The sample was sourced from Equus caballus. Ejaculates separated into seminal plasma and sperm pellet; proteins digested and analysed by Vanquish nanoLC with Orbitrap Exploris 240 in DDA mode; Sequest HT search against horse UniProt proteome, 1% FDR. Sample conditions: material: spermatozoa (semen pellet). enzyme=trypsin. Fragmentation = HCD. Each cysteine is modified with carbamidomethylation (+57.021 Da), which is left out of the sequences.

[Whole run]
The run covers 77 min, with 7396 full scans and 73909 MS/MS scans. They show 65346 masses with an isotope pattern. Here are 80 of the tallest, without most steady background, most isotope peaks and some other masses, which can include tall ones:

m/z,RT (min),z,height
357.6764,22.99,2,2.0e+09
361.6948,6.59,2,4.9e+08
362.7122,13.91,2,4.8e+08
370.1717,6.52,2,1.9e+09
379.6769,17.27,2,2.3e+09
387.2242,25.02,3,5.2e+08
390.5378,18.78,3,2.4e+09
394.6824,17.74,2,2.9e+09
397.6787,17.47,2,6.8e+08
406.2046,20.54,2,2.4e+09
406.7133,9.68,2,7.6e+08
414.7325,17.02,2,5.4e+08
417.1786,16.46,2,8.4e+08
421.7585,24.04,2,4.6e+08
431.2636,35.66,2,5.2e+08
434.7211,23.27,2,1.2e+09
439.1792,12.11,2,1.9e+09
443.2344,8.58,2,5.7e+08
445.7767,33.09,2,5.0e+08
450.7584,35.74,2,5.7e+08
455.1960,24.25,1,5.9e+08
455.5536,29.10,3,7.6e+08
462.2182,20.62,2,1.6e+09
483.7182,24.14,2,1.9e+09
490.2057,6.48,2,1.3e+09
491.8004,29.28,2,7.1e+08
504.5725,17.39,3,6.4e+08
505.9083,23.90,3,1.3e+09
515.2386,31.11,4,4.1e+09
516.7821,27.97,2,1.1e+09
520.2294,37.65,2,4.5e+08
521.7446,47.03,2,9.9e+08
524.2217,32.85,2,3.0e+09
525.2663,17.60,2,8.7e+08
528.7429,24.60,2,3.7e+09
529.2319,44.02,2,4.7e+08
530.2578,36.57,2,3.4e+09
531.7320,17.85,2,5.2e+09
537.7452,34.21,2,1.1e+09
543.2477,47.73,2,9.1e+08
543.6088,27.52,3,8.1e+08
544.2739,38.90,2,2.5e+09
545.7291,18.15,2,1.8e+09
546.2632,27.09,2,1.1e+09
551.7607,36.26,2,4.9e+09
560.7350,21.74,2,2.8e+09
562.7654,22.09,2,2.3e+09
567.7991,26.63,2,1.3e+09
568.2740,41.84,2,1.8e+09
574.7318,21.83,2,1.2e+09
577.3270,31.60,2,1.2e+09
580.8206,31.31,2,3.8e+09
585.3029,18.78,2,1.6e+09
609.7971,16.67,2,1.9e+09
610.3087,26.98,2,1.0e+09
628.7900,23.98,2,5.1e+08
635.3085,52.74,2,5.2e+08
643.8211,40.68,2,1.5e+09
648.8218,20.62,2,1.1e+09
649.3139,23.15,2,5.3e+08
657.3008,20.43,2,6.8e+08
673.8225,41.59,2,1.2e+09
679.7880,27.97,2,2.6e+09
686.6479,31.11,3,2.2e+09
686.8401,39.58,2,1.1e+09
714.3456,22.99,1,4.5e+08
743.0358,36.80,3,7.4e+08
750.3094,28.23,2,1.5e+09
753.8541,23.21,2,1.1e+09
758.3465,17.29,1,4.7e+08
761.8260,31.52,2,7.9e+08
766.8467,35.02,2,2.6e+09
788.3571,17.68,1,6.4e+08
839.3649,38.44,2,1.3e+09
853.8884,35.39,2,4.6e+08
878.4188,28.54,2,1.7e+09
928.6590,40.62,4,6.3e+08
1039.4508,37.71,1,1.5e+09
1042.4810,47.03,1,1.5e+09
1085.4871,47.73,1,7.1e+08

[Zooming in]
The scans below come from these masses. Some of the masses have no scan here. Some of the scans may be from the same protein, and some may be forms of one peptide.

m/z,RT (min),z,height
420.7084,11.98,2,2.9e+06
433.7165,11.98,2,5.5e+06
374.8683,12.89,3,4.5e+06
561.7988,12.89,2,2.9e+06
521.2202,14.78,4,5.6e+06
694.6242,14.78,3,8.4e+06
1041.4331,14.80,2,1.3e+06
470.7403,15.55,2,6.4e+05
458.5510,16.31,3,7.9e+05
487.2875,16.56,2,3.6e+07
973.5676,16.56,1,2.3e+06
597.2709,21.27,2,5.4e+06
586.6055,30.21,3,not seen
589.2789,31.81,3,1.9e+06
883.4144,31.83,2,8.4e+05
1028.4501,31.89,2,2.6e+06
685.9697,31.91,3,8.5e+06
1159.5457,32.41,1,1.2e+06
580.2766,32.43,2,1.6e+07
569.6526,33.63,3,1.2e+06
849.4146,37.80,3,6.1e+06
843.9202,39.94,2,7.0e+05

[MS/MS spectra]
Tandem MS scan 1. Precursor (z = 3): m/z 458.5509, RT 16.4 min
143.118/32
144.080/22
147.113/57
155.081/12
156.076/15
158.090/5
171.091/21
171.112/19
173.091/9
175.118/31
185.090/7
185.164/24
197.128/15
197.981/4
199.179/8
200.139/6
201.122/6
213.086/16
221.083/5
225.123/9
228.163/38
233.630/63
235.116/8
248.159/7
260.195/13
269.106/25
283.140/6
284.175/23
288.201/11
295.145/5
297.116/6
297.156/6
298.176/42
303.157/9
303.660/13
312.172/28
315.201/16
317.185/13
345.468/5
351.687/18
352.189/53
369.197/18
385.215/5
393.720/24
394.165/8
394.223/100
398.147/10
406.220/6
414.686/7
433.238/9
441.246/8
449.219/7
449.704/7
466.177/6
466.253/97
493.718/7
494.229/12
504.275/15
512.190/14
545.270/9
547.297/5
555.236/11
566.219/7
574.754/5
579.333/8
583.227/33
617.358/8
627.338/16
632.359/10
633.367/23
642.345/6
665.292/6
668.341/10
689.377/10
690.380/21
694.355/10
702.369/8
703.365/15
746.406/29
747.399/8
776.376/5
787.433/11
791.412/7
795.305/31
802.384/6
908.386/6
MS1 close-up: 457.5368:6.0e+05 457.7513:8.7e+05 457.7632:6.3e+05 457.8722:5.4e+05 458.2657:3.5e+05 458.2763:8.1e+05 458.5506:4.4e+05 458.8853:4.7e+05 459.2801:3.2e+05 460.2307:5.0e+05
Marked peaks:
175.12  y1
369.20  y3
466.25  y4
233.63  y4++
579.33  y5
694.36  y6
791.41  y7
269.11  b2
398.15  b3
512.19  b4
583.23  b5
795.31  b7
908.39  b8
158.09  y1-NH3
449.22  y4-NH3
555.24  a5
283.14  internal-NAP
Hits: {"MHENAPDLPGHR": 0.99}

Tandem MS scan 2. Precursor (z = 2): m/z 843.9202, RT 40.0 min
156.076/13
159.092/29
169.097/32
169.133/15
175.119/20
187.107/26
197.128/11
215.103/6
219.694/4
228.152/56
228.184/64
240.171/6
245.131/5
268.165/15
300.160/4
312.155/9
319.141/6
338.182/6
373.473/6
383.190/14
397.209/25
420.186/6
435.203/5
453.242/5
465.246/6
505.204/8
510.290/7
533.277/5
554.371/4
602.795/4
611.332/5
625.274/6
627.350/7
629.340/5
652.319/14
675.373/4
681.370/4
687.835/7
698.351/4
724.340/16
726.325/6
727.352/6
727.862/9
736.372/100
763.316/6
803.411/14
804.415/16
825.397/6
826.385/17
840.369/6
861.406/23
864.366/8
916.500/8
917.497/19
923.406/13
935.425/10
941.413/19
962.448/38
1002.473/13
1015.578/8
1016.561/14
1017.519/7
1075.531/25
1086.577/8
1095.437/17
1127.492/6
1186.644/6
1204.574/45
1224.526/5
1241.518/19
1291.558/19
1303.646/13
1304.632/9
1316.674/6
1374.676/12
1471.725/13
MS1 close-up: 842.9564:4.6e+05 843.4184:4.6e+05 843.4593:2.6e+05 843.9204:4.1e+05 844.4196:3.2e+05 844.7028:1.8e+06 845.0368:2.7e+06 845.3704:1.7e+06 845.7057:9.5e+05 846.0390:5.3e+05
Marked peaks:
175.12  y1
724.34  y5
861.41  y6
962.45  y7
1075.53  y8
1204.57  y9
602.80  y9++
1303.65  y10
652.32  y10++
1374.68  y11
687.84  y11++
1471.73  y12
736.37  y12++
215.10  b2
312.16  b3
383.19  b4
727.35  y12-H2O++
727.86  y12-NH3++
187.11  a2
169.10  internal-PA
169.13  internal-VP-CO
197.13  internal-VP
268.17  internal-VPA
397.21  internal-PAVE
510.29  internal-PAVEI
159.09  Imm-W
Hits: {"DVPAVEITHSFWER picked at isotope +1": 0.99}

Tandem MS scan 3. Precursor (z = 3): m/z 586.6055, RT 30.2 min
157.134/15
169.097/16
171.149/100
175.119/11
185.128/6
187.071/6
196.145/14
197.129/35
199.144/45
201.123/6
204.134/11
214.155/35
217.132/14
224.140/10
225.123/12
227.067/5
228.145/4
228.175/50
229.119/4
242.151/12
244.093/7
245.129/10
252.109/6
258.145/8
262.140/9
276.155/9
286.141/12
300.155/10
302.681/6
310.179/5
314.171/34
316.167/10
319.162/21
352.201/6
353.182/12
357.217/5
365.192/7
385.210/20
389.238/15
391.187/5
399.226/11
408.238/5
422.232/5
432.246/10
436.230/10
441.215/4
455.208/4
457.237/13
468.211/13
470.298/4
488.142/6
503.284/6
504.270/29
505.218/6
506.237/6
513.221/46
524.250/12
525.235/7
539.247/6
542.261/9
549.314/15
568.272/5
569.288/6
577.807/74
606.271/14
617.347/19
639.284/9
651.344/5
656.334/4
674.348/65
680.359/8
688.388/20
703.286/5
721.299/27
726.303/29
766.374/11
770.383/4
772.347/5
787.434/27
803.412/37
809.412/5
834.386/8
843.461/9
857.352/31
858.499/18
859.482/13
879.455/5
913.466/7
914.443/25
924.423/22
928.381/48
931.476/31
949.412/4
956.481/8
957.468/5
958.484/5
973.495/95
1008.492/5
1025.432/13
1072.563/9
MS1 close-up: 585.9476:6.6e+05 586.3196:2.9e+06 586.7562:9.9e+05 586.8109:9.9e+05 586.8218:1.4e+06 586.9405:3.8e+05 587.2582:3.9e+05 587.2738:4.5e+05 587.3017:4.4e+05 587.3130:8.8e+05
Marked peaks:
262.14  y2
391.19  y3
606.27  y5
721.30  y6
834.39  y7
949.41  y8
525.24  y13+++
185.13  b2
436.23  b4
549.31  b5
680.36  b6
924.42  b8
703.29  y6-H2O
157.13  a2
408.24  a4
Hits: {"AINHIMEDLDTNEDK": 0.90}
Likely also present: VVDALGNAIDGK [z=2] - b2 199.14, y2 204.13, b3 314.17, y3 319.16, b4 385.21, y4 432.25, y5 503.28, y7 674.35, y8 787.43, y10 973.50, y11 1072.56

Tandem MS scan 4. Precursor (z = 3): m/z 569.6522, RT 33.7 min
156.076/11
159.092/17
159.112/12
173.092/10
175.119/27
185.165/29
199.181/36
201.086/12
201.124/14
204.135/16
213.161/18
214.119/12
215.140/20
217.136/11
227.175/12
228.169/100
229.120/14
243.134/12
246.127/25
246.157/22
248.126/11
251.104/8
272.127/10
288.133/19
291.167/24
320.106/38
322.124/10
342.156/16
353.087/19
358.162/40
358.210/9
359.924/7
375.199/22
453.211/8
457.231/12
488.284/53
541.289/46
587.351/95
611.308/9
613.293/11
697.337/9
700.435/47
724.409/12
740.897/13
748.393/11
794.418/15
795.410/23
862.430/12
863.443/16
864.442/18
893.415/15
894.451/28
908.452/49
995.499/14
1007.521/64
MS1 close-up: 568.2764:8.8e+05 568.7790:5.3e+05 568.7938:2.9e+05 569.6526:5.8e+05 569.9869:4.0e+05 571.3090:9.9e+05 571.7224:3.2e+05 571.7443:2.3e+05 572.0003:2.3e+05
Marked peaks:
175.12  y1
246.16  y2
375.20  y3
488.28  y4
587.35  y5
700.44  y6
740.90  y13++
227.18  b2
794.42  b7
908.45  b8
1007.52  b9
199.18  a2
Hits: {"LLAEHETNVLVLEAR": 0.99}

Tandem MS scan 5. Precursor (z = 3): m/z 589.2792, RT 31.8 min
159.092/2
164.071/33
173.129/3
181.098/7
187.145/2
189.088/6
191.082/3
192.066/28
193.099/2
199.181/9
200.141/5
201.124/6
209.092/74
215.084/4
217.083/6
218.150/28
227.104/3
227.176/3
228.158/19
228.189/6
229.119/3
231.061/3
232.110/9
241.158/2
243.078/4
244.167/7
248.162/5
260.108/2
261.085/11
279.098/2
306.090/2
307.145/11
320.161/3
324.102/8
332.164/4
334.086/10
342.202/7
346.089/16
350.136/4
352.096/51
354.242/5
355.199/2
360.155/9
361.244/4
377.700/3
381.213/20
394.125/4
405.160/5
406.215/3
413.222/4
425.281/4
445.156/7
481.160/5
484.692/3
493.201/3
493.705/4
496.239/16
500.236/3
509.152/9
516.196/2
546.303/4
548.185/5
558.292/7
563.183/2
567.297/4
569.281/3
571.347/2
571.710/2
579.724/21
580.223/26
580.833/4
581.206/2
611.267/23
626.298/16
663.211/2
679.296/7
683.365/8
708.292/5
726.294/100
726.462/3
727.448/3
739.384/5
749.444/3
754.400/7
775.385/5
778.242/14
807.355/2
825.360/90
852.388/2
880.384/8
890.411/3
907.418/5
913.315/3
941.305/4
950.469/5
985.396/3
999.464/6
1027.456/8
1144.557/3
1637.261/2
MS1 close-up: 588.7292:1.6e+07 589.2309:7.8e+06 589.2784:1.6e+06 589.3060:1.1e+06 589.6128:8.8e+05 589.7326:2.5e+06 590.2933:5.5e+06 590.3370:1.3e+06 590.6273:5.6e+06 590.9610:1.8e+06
Marked peaks:
307.15  y2
406.22  y3
569.28  y4
626.30  y5
739.38  y6
775.39  y13++
217.08  b2
880.38  b8
1027.46  b9
189.09  a2
852.39  a8
999.46  a9
Hits: {"SEAYRGDTFIGYVCK": 0.90}

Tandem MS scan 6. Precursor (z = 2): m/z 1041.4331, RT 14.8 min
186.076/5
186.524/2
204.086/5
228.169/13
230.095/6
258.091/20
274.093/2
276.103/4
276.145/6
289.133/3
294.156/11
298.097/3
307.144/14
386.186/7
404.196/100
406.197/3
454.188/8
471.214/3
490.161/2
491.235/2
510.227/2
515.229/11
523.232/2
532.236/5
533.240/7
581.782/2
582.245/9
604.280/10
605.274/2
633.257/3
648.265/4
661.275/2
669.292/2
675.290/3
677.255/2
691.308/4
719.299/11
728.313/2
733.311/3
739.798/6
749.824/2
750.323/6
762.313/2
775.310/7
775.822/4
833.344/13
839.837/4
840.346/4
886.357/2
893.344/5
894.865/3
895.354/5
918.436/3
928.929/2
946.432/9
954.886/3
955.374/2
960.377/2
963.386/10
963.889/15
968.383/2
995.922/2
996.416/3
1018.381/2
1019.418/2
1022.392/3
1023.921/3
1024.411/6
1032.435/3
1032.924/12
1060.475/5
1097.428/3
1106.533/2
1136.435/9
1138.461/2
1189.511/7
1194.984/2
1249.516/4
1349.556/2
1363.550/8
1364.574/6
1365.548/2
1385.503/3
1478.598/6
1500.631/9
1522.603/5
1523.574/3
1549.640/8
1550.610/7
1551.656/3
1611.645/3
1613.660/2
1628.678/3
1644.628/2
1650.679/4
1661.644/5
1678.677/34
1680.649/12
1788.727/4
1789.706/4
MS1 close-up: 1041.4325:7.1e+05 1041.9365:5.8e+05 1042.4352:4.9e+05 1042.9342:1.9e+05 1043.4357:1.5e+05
Marked peaks:
307.14  y2
404.20  y3
533.24  y4
604.28  y5
733.31  y6
893.34  y7
1022.39  y8
1136.44  y9
1249.52  y10
1363.55  y11
1500.63  y12
1628.68  y13
1788.73  y14
894.87  y14++
963.39  y15++
294.16  b3
454.19  b4
582.25  b5
719.30  b6
833.34  b7
946.43  b8
1060.48  b9
1189.51  b10
1349.56  b11
675.29  b11++
1478.60  b12
739.80  b12++
1549.64  b13
775.31  b13++
1678.68  b14
839.84  b14++
968.38  b16++
289.13  y2-H2O
386.19  y3-H2O
515.23  y4-H2O
1611.65  y13-NH3
886.36  y14-NH3++
954.89  y15-NH3++
276.15  b3-H2O
1661.64  b14-NH3
691.31  a6
918.44  a8
1650.68  a14
1032.44  precursor-H2O++
1032.92  precursor-NH3++
230.10  internal-PC-CO
258.09  internal-PC
298.10  internal-HC
490.16  internal-ECEA
840.35  b14++ 13C
963.89  y15++ 13C
Hits: {"GVHCQHNINECEAEPCK": 0.99}

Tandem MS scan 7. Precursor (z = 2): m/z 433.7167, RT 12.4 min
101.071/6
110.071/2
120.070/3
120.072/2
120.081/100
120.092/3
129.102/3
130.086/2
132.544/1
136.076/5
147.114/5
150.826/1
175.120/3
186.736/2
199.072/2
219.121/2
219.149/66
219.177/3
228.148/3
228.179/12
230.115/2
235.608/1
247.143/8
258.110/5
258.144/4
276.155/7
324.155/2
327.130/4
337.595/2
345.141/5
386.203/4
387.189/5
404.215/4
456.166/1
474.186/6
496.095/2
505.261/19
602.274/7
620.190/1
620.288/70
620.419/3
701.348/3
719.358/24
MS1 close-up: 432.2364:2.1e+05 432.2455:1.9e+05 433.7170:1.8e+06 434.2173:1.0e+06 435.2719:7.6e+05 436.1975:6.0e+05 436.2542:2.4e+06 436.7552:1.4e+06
Marked peaks: none made
Hits: unidentified

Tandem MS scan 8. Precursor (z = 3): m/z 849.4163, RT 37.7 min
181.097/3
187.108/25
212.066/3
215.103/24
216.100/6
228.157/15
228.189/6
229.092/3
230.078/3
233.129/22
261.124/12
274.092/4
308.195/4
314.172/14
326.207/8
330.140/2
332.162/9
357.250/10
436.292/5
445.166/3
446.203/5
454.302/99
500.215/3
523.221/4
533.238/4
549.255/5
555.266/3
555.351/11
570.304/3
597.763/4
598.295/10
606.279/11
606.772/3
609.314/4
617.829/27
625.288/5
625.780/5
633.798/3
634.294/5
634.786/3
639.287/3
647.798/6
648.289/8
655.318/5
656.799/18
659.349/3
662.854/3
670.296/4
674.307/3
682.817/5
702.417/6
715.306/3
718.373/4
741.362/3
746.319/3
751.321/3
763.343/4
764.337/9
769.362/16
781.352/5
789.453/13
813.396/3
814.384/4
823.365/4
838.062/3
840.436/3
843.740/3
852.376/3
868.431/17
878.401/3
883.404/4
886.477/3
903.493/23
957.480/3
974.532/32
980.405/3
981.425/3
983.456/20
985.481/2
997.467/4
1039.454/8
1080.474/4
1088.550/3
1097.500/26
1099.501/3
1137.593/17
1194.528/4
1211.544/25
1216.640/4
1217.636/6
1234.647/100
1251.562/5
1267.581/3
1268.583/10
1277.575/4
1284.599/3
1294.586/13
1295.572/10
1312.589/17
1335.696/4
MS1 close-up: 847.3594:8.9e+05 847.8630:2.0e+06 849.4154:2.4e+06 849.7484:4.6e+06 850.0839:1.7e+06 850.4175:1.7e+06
Marked peaks:
357.25  y3
454.30  y4
555.35  y5
702.42  y6
789.45  y7
903.49  y8
974.53  y9
1137.59  y10
1234.65  y11
617.83  y11++
1335.70  y12
215.10  b2
314.17  b3
598.30  b5
655.32  b6
769.36  b7
868.43  b8
983.46  b9
1097.50  b10
549.26  b10++
1211.54  b11
606.28  b11++
1312.59  b12
656.80  b12++
436.29  y4-H2O
1216.64  y11-H2O
609.31  y11-NH3++
659.35  y12-H2O++
1080.47  b10-NH3
1194.53  b11-NH3
597.76  b11-NH3++
1294.59  b12-H2O
1295.57  b12-NH3
647.80  b12-H2O++
648.29  b12-NH3++
187.11  a2
570.30  a5
741.36  a7
840.44  a8
1284.60  a12
843.74  precursor-NH3+++
216.10  internal-NT
229.09  internal-NN
230.08  internal-DN
233.13  internal-PY-CO
261.12  internal-PY
308.20  internal-PPI
330.14  internal-NNT
332.16  internal-PYA
445.17  internal-DNNT
446.20  internal-PYAN
533.24  internal-PYANS
Hits: {"DVVFHGNVDNNTPYANSFTPPIK": 0.99}

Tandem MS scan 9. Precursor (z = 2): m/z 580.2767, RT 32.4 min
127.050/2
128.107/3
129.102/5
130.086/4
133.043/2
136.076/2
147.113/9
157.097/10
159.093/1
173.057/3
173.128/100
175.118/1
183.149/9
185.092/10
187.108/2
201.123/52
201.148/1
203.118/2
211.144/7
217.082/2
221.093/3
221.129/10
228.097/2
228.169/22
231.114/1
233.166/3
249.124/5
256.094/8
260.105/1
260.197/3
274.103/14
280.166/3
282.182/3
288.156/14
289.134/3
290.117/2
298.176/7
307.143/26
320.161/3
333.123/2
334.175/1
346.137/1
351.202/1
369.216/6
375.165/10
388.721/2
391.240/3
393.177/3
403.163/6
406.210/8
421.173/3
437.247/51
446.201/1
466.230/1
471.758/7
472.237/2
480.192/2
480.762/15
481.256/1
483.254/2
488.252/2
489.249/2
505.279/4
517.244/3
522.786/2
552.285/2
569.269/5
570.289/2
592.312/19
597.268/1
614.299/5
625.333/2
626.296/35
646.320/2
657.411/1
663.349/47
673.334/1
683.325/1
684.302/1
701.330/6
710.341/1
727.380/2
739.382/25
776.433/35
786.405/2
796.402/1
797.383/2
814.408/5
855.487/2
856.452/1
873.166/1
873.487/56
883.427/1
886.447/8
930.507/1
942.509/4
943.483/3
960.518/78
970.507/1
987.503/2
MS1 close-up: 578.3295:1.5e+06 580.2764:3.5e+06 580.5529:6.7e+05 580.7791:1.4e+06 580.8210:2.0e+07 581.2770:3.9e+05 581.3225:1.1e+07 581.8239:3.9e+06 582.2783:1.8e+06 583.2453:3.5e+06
Against scan 5, the neutral mass is about 606.28 Da lighter. Recurring here: that scan's y2, y3, y4, y5 and y6. Shifted by that mass: scan 5's b8 to 274.10 (b3 here), b9 to 421.17 (b4 here).
Marked peaks:
147.11  y1
307.14  y2
406.21  y3
569.27  y4
626.30  y5
739.38  y6
886.45  y7
987.50  y8
173.06  b2
274.10  b3
421.17  b4
129.10  y1-H2O
130.09  y1-NH3
289.13  y2-H2O
290.12  y2-NH3
256.09  b3-H2O
403.16  b4-H2O
393.18  a4
133.04  Imm-C(cam)
136.08  Imm-Y
Hits: {"GDTFIGYVCK": 0.99}
Likely also present: TVSPLASNMLK [z=2] - b2 201.12, y2 260.20, b3 288.16, y3 391.24, y4 505.28, y5 592.31, y6 663.35, y7 776.43, y8 873.49, y9 960.52

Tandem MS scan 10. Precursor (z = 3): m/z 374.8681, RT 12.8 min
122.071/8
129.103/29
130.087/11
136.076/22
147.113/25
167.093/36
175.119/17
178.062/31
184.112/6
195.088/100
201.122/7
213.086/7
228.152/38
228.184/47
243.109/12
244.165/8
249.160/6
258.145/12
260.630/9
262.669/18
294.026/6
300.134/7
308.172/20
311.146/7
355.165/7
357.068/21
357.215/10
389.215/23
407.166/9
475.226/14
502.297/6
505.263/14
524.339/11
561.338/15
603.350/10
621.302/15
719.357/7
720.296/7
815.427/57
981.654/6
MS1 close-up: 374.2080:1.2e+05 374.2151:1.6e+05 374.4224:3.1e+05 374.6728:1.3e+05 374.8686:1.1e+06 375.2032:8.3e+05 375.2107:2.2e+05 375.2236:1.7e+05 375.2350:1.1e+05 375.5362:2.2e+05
Marked peaks:
147.11  y1
389.22  y3
502.30  y4
603.35  y5
815.43  y7
505.26  y9++
308.17  b3
260.63  b5++
621.30  b6
129.10  y1-H2O
130.09  y1-NH3
258.15  y2-NH3
407.17  internal-GHPD
Hits: {"LGHPDTLNQK": 0.99}

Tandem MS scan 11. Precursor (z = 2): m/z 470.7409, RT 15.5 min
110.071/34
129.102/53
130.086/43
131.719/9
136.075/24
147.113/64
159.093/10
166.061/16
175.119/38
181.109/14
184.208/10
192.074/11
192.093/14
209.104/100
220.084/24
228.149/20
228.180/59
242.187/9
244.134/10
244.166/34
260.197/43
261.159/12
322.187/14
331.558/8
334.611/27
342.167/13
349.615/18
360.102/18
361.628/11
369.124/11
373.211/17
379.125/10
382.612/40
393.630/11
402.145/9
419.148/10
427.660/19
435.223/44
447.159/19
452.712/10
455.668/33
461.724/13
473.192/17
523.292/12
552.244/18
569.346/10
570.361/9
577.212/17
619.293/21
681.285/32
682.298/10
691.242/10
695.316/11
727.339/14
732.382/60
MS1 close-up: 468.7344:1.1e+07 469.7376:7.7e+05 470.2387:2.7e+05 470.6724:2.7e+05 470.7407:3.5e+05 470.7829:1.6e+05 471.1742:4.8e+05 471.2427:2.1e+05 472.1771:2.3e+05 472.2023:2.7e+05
Marked peaks:
147.11  y1
260.20  y2
619.29  y5
732.38  y6
435.22  y7++
209.10  b2
322.19  b3
552.24  b5
681.29  b6
129.10  y1-H2O
130.09  y1-NH3
242.19  y2-H2O
181.11  a2
360.10  internal-DDE
473.19  internal-LDDE
110.07  Imm-H
Hits: {"AHLDDEIK": 0.99}

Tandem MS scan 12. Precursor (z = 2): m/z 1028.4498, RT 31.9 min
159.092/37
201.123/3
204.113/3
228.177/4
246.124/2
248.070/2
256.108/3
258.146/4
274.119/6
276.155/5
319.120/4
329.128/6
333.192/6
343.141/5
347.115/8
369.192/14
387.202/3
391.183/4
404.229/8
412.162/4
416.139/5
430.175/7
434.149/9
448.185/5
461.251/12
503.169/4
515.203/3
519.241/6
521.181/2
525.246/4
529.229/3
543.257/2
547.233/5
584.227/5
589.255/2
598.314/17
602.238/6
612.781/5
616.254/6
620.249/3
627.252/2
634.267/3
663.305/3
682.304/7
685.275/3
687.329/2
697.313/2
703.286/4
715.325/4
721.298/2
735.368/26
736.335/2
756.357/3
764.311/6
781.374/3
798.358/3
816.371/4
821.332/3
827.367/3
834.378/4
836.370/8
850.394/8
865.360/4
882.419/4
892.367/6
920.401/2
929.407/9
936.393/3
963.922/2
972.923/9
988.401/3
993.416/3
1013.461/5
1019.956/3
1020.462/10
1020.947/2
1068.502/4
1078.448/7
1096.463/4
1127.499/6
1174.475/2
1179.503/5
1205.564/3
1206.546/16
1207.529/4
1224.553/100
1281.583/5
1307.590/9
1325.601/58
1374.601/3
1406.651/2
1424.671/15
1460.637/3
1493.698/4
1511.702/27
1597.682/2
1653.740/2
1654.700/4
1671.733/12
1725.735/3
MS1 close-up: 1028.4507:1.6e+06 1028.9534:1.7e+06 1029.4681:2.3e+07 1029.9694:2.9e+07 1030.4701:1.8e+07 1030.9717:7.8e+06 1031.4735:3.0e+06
Marked peaks:
276.16  y2
391.18  y3
519.24  y4
682.30  y5
781.37  y6
882.42  y7
1068.50  y8
1205.56  y9
936.39  y15++
988.40  b9
1174.48  b10
1374.60  b12
258.15  y2-H2O
159.09  Imm-W
Hits: {"LAYSDDGEHWTVYQDEK": 0.90}

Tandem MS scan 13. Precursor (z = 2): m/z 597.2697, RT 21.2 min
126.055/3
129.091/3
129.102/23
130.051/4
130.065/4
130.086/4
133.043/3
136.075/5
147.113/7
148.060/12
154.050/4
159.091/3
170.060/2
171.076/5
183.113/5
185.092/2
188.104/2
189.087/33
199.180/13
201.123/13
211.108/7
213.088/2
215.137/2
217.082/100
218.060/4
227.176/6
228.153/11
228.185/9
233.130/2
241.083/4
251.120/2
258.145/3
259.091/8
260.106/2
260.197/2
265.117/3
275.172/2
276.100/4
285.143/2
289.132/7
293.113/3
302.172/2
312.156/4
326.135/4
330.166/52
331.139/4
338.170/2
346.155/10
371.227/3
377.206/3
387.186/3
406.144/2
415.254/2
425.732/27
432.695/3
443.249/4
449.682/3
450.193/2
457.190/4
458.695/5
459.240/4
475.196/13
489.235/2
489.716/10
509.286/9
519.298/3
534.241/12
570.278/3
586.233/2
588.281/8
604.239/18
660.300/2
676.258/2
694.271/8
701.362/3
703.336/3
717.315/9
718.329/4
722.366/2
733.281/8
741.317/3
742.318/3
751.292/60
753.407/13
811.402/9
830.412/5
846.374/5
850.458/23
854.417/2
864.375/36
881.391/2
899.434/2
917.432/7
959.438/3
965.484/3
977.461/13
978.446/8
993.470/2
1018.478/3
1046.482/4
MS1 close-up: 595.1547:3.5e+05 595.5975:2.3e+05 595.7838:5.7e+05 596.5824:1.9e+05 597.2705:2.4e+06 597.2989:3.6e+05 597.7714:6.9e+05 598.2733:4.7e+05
Marked peaks:
148.06  y1
406.14  y3
534.24  y4
694.27  y5
751.29  y6
864.38  y7
432.70  y7++
977.46  y8
489.24  y8++
217.08  b2
330.17  b3
443.25  b4
660.30  b6
917.43  b8
1046.48  b9
130.05  y1-H2O
259.09  y2-H2O
676.26  y5-H2O
733.28  y6-H2O
846.37  y7-H2O
312.16  b3-H2O
899.43  b8-H2O
189.09  a2
302.17  a3
415.25  a4
199.18  internal-LL-CO
218.06  internal-GC
227.18  internal-LL
258.15  internal-KE
289.13  internal-CK
346.16  internal-GCK
387.19  internal-KEE
459.24  internal-LGCK
475.20  internal-GCKE
133.04  Imm-C(cam)
Hits: {"SELLGCKEEE": 0.99}
Likely also present: EVDPPFPHQK [z=2] - y1 147.11, y2 275.17, y4 509.29, y6 753.41, y7 850.46, y8 965.48

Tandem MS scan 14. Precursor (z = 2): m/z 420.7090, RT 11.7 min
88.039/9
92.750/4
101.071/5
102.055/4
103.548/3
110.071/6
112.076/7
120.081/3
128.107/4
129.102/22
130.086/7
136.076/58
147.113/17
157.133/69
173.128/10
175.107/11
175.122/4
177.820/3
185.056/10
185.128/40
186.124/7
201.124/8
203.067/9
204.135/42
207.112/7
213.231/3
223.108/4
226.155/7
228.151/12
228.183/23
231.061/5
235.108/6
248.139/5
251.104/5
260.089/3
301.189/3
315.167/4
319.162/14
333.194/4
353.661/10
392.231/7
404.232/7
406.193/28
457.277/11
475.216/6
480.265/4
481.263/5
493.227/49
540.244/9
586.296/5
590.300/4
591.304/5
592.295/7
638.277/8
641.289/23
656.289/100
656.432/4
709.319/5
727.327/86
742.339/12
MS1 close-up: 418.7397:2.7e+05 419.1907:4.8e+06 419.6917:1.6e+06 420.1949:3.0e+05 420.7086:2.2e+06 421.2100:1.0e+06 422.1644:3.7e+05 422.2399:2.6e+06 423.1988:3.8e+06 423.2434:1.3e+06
Marked peaks:
147.11  y1
204.14  y2
319.16  y3
406.19  y4
493.23  y5
656.29  y6
727.33  y7
185.13  b2
129.10  y1-H2O
130.09  y1-NH3
186.12  y2-H2O
475.22  y5-H2O
638.28  y6-H2O
709.32  y7-H2O
157.13  a2
185.06  internal-SD-H2O
203.07  internal-SD
207.11  internal-AY-CO
223.11  internal-YS-CO
235.11  internal-AY
251.10  internal-YS
260.09  internal-SDG
88.04  Imm-D
136.08  Imm-Y
Hits: {"IAYSSDGK": 0.99}

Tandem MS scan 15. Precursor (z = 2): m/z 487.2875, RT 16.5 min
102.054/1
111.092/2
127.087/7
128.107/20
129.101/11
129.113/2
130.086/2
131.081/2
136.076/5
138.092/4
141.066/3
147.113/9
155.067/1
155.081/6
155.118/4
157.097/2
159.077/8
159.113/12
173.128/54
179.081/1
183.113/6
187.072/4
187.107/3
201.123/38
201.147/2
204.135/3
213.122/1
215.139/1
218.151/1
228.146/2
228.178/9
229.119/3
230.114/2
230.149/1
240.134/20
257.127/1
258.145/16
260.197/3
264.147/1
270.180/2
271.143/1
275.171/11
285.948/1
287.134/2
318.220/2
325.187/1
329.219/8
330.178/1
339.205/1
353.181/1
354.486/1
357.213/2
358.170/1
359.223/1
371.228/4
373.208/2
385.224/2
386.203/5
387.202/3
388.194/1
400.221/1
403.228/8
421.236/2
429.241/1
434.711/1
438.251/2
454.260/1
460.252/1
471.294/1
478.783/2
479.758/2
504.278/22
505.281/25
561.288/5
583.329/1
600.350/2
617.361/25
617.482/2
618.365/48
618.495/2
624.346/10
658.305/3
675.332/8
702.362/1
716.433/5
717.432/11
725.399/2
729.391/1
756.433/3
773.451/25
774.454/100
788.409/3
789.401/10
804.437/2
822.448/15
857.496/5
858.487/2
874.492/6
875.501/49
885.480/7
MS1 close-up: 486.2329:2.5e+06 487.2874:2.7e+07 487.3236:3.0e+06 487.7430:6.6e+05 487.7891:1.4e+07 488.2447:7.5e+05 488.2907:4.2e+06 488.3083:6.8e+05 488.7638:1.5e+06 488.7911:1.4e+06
Marked peaks:
147.11  y1
218.15  y2
275.17  y3
403.23  y4
504.28  y5
617.36  y6
716.43  y7
773.45  y8
874.49  y9
201.12  b2
258.15  b3
357.21  b4
756.43  b8
129.10  y1-H2O
130.09  y1-NH3
386.20  y4-NH3
429.24  y9-NH3++
183.11  b2-H2O
240.13  b3-H2O
339.21  b4-H2O
173.13  a2
230.15  a3
329.22  a4
257.13  internal-QGA
270.18  internal-GVI
287.13  internal-TQG
358.17  internal-TQGA
371.23  internal-TGVI
400.22  internal-ITQG
Hits: {"VTGVITQGAK": 0.99}

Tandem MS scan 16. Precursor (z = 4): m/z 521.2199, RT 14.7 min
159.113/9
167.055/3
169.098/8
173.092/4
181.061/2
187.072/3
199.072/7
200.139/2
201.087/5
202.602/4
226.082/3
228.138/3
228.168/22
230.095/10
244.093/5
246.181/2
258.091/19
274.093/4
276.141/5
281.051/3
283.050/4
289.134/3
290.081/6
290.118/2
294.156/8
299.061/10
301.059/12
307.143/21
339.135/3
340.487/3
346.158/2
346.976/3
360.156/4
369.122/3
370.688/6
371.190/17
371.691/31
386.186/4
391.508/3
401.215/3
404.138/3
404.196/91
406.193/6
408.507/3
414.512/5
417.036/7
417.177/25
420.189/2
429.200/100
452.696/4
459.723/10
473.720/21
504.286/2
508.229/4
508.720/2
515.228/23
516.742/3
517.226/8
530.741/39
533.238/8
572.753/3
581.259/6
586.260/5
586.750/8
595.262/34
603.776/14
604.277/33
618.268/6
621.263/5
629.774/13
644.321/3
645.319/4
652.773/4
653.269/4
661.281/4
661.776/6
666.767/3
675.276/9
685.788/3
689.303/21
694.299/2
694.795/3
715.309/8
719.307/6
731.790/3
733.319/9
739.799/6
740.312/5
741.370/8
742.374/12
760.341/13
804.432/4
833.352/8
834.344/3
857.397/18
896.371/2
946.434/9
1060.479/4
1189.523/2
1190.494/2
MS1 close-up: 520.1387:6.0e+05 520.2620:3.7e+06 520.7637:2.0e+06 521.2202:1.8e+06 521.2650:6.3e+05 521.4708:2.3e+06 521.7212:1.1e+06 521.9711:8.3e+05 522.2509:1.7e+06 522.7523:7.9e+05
The same neutral mass as scan 6, at another charge and at about the same time. Shared peaks include scan 6's b10, b11++, b12++, y2, y3, y4, y5 and y6.
Marked peaks:
307.14  y2
404.20  y3
202.60  y3++
533.24  y4
604.28  y5
733.32  y6
294.16  b3
719.31  b6
360.16  b6++
833.35  b7
417.18  b7++
946.43  b8
473.72  b8++
1060.48  b9
530.74  b9++
1189.52  b10
595.26  b10++
675.28  b11++
739.80  b12++
289.13  y2-H2O
290.12  y2-NH3
386.19  y3-H2O
515.23  y4-H2O
586.26  y5-H2O
715.31  y6-H2O
586.75  b10-NH3++
666.77  b11-NH3++
173.09  internal-EA-CO
201.09  internal-EA
226.08  internal-NE-H2O
230.10  internal-PC-CO
244.09  internal-NE
258.09  internal-PC
290.08  internal-EC
Hits: {"GVHCQHNINECEAEPCK": 0.99}

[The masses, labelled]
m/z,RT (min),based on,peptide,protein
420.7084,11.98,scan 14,IAYSSDGK,EDIL3
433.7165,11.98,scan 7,unknown,-
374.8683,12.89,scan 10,LGHPDTLNQK,Protein S100-A9 (A0A9L0SI33)
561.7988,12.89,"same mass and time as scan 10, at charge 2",LGHPDTLNQK,Protein S100-A9 (A0A9L0SI33)
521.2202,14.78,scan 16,GVHCQHNINECEAEPCK,EDIL3
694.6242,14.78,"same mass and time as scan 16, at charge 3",GVHCQHNINECEAEPCK,EDIL3
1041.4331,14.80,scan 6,GVHCQHNINECEAEPCK,EDIL3
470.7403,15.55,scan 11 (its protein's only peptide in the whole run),AHLDDEIK,GALNT8 (rests on one peptide)
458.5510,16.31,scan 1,MHENAPDLPGHR,Protein S100-A9 (A0A9L0SI33)
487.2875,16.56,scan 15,VTGVITQGAK,EDIL3
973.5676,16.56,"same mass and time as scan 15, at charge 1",VTGVITQGAK,EDIL3
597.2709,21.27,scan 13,SELLGCKEEE,EDIL3
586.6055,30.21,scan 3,AINHIMEDLDTNEDK,a variant or close relative of Protein S100-A9 (A0A9L0SI33)
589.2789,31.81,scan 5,SEAYRGDTFIGYVCK,EDIL3
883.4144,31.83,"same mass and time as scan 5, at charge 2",SEAYRGDTFIGYVCK,EDIL3
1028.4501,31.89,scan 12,LAYSDDGEHWTVYQDEK,EDIL3
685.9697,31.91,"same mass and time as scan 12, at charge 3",LAYSDDGEHWTVYQDEK,EDIL3
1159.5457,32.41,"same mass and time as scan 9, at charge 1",GDTFIGYVCK,EDIL3
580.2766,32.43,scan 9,GDTFIGYVCK,EDIL3
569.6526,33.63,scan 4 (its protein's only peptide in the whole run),LLAEHETNVLVLEAR,MAOA (rests on one peptide)
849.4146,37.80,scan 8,DVVFHGNVDNNTPYANSFTPPIK,EDIL3
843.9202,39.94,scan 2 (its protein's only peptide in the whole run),DVPAVEITHSFWER picked at isotope +1,MAOA (rests on one peptide)

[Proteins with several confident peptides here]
- Scans 1, 3 and 10: 3 peptides of Protein S100-A9 (LOC100061598, A0A9L0SI33) or of its close relatives.
- Scans 2 and 4: 2 peptides of Amine oxidase [flavin-containing] A (MAOA, Q5NU32). These scans cover residues 31-45 and 480-493 of its 527 residues.
- Scans 5, 6, 8, 9, 12, 13, 14, 15 and 16: 8 peptides of EGF-like repeat and discoidin I-like domain-containing protein 3 (EDIL3, F6VKK6). These scans cover residues 93-107, 114-130, 227-236, 249-256, 269-291, 411-427 and 472-481 of its 481 residues.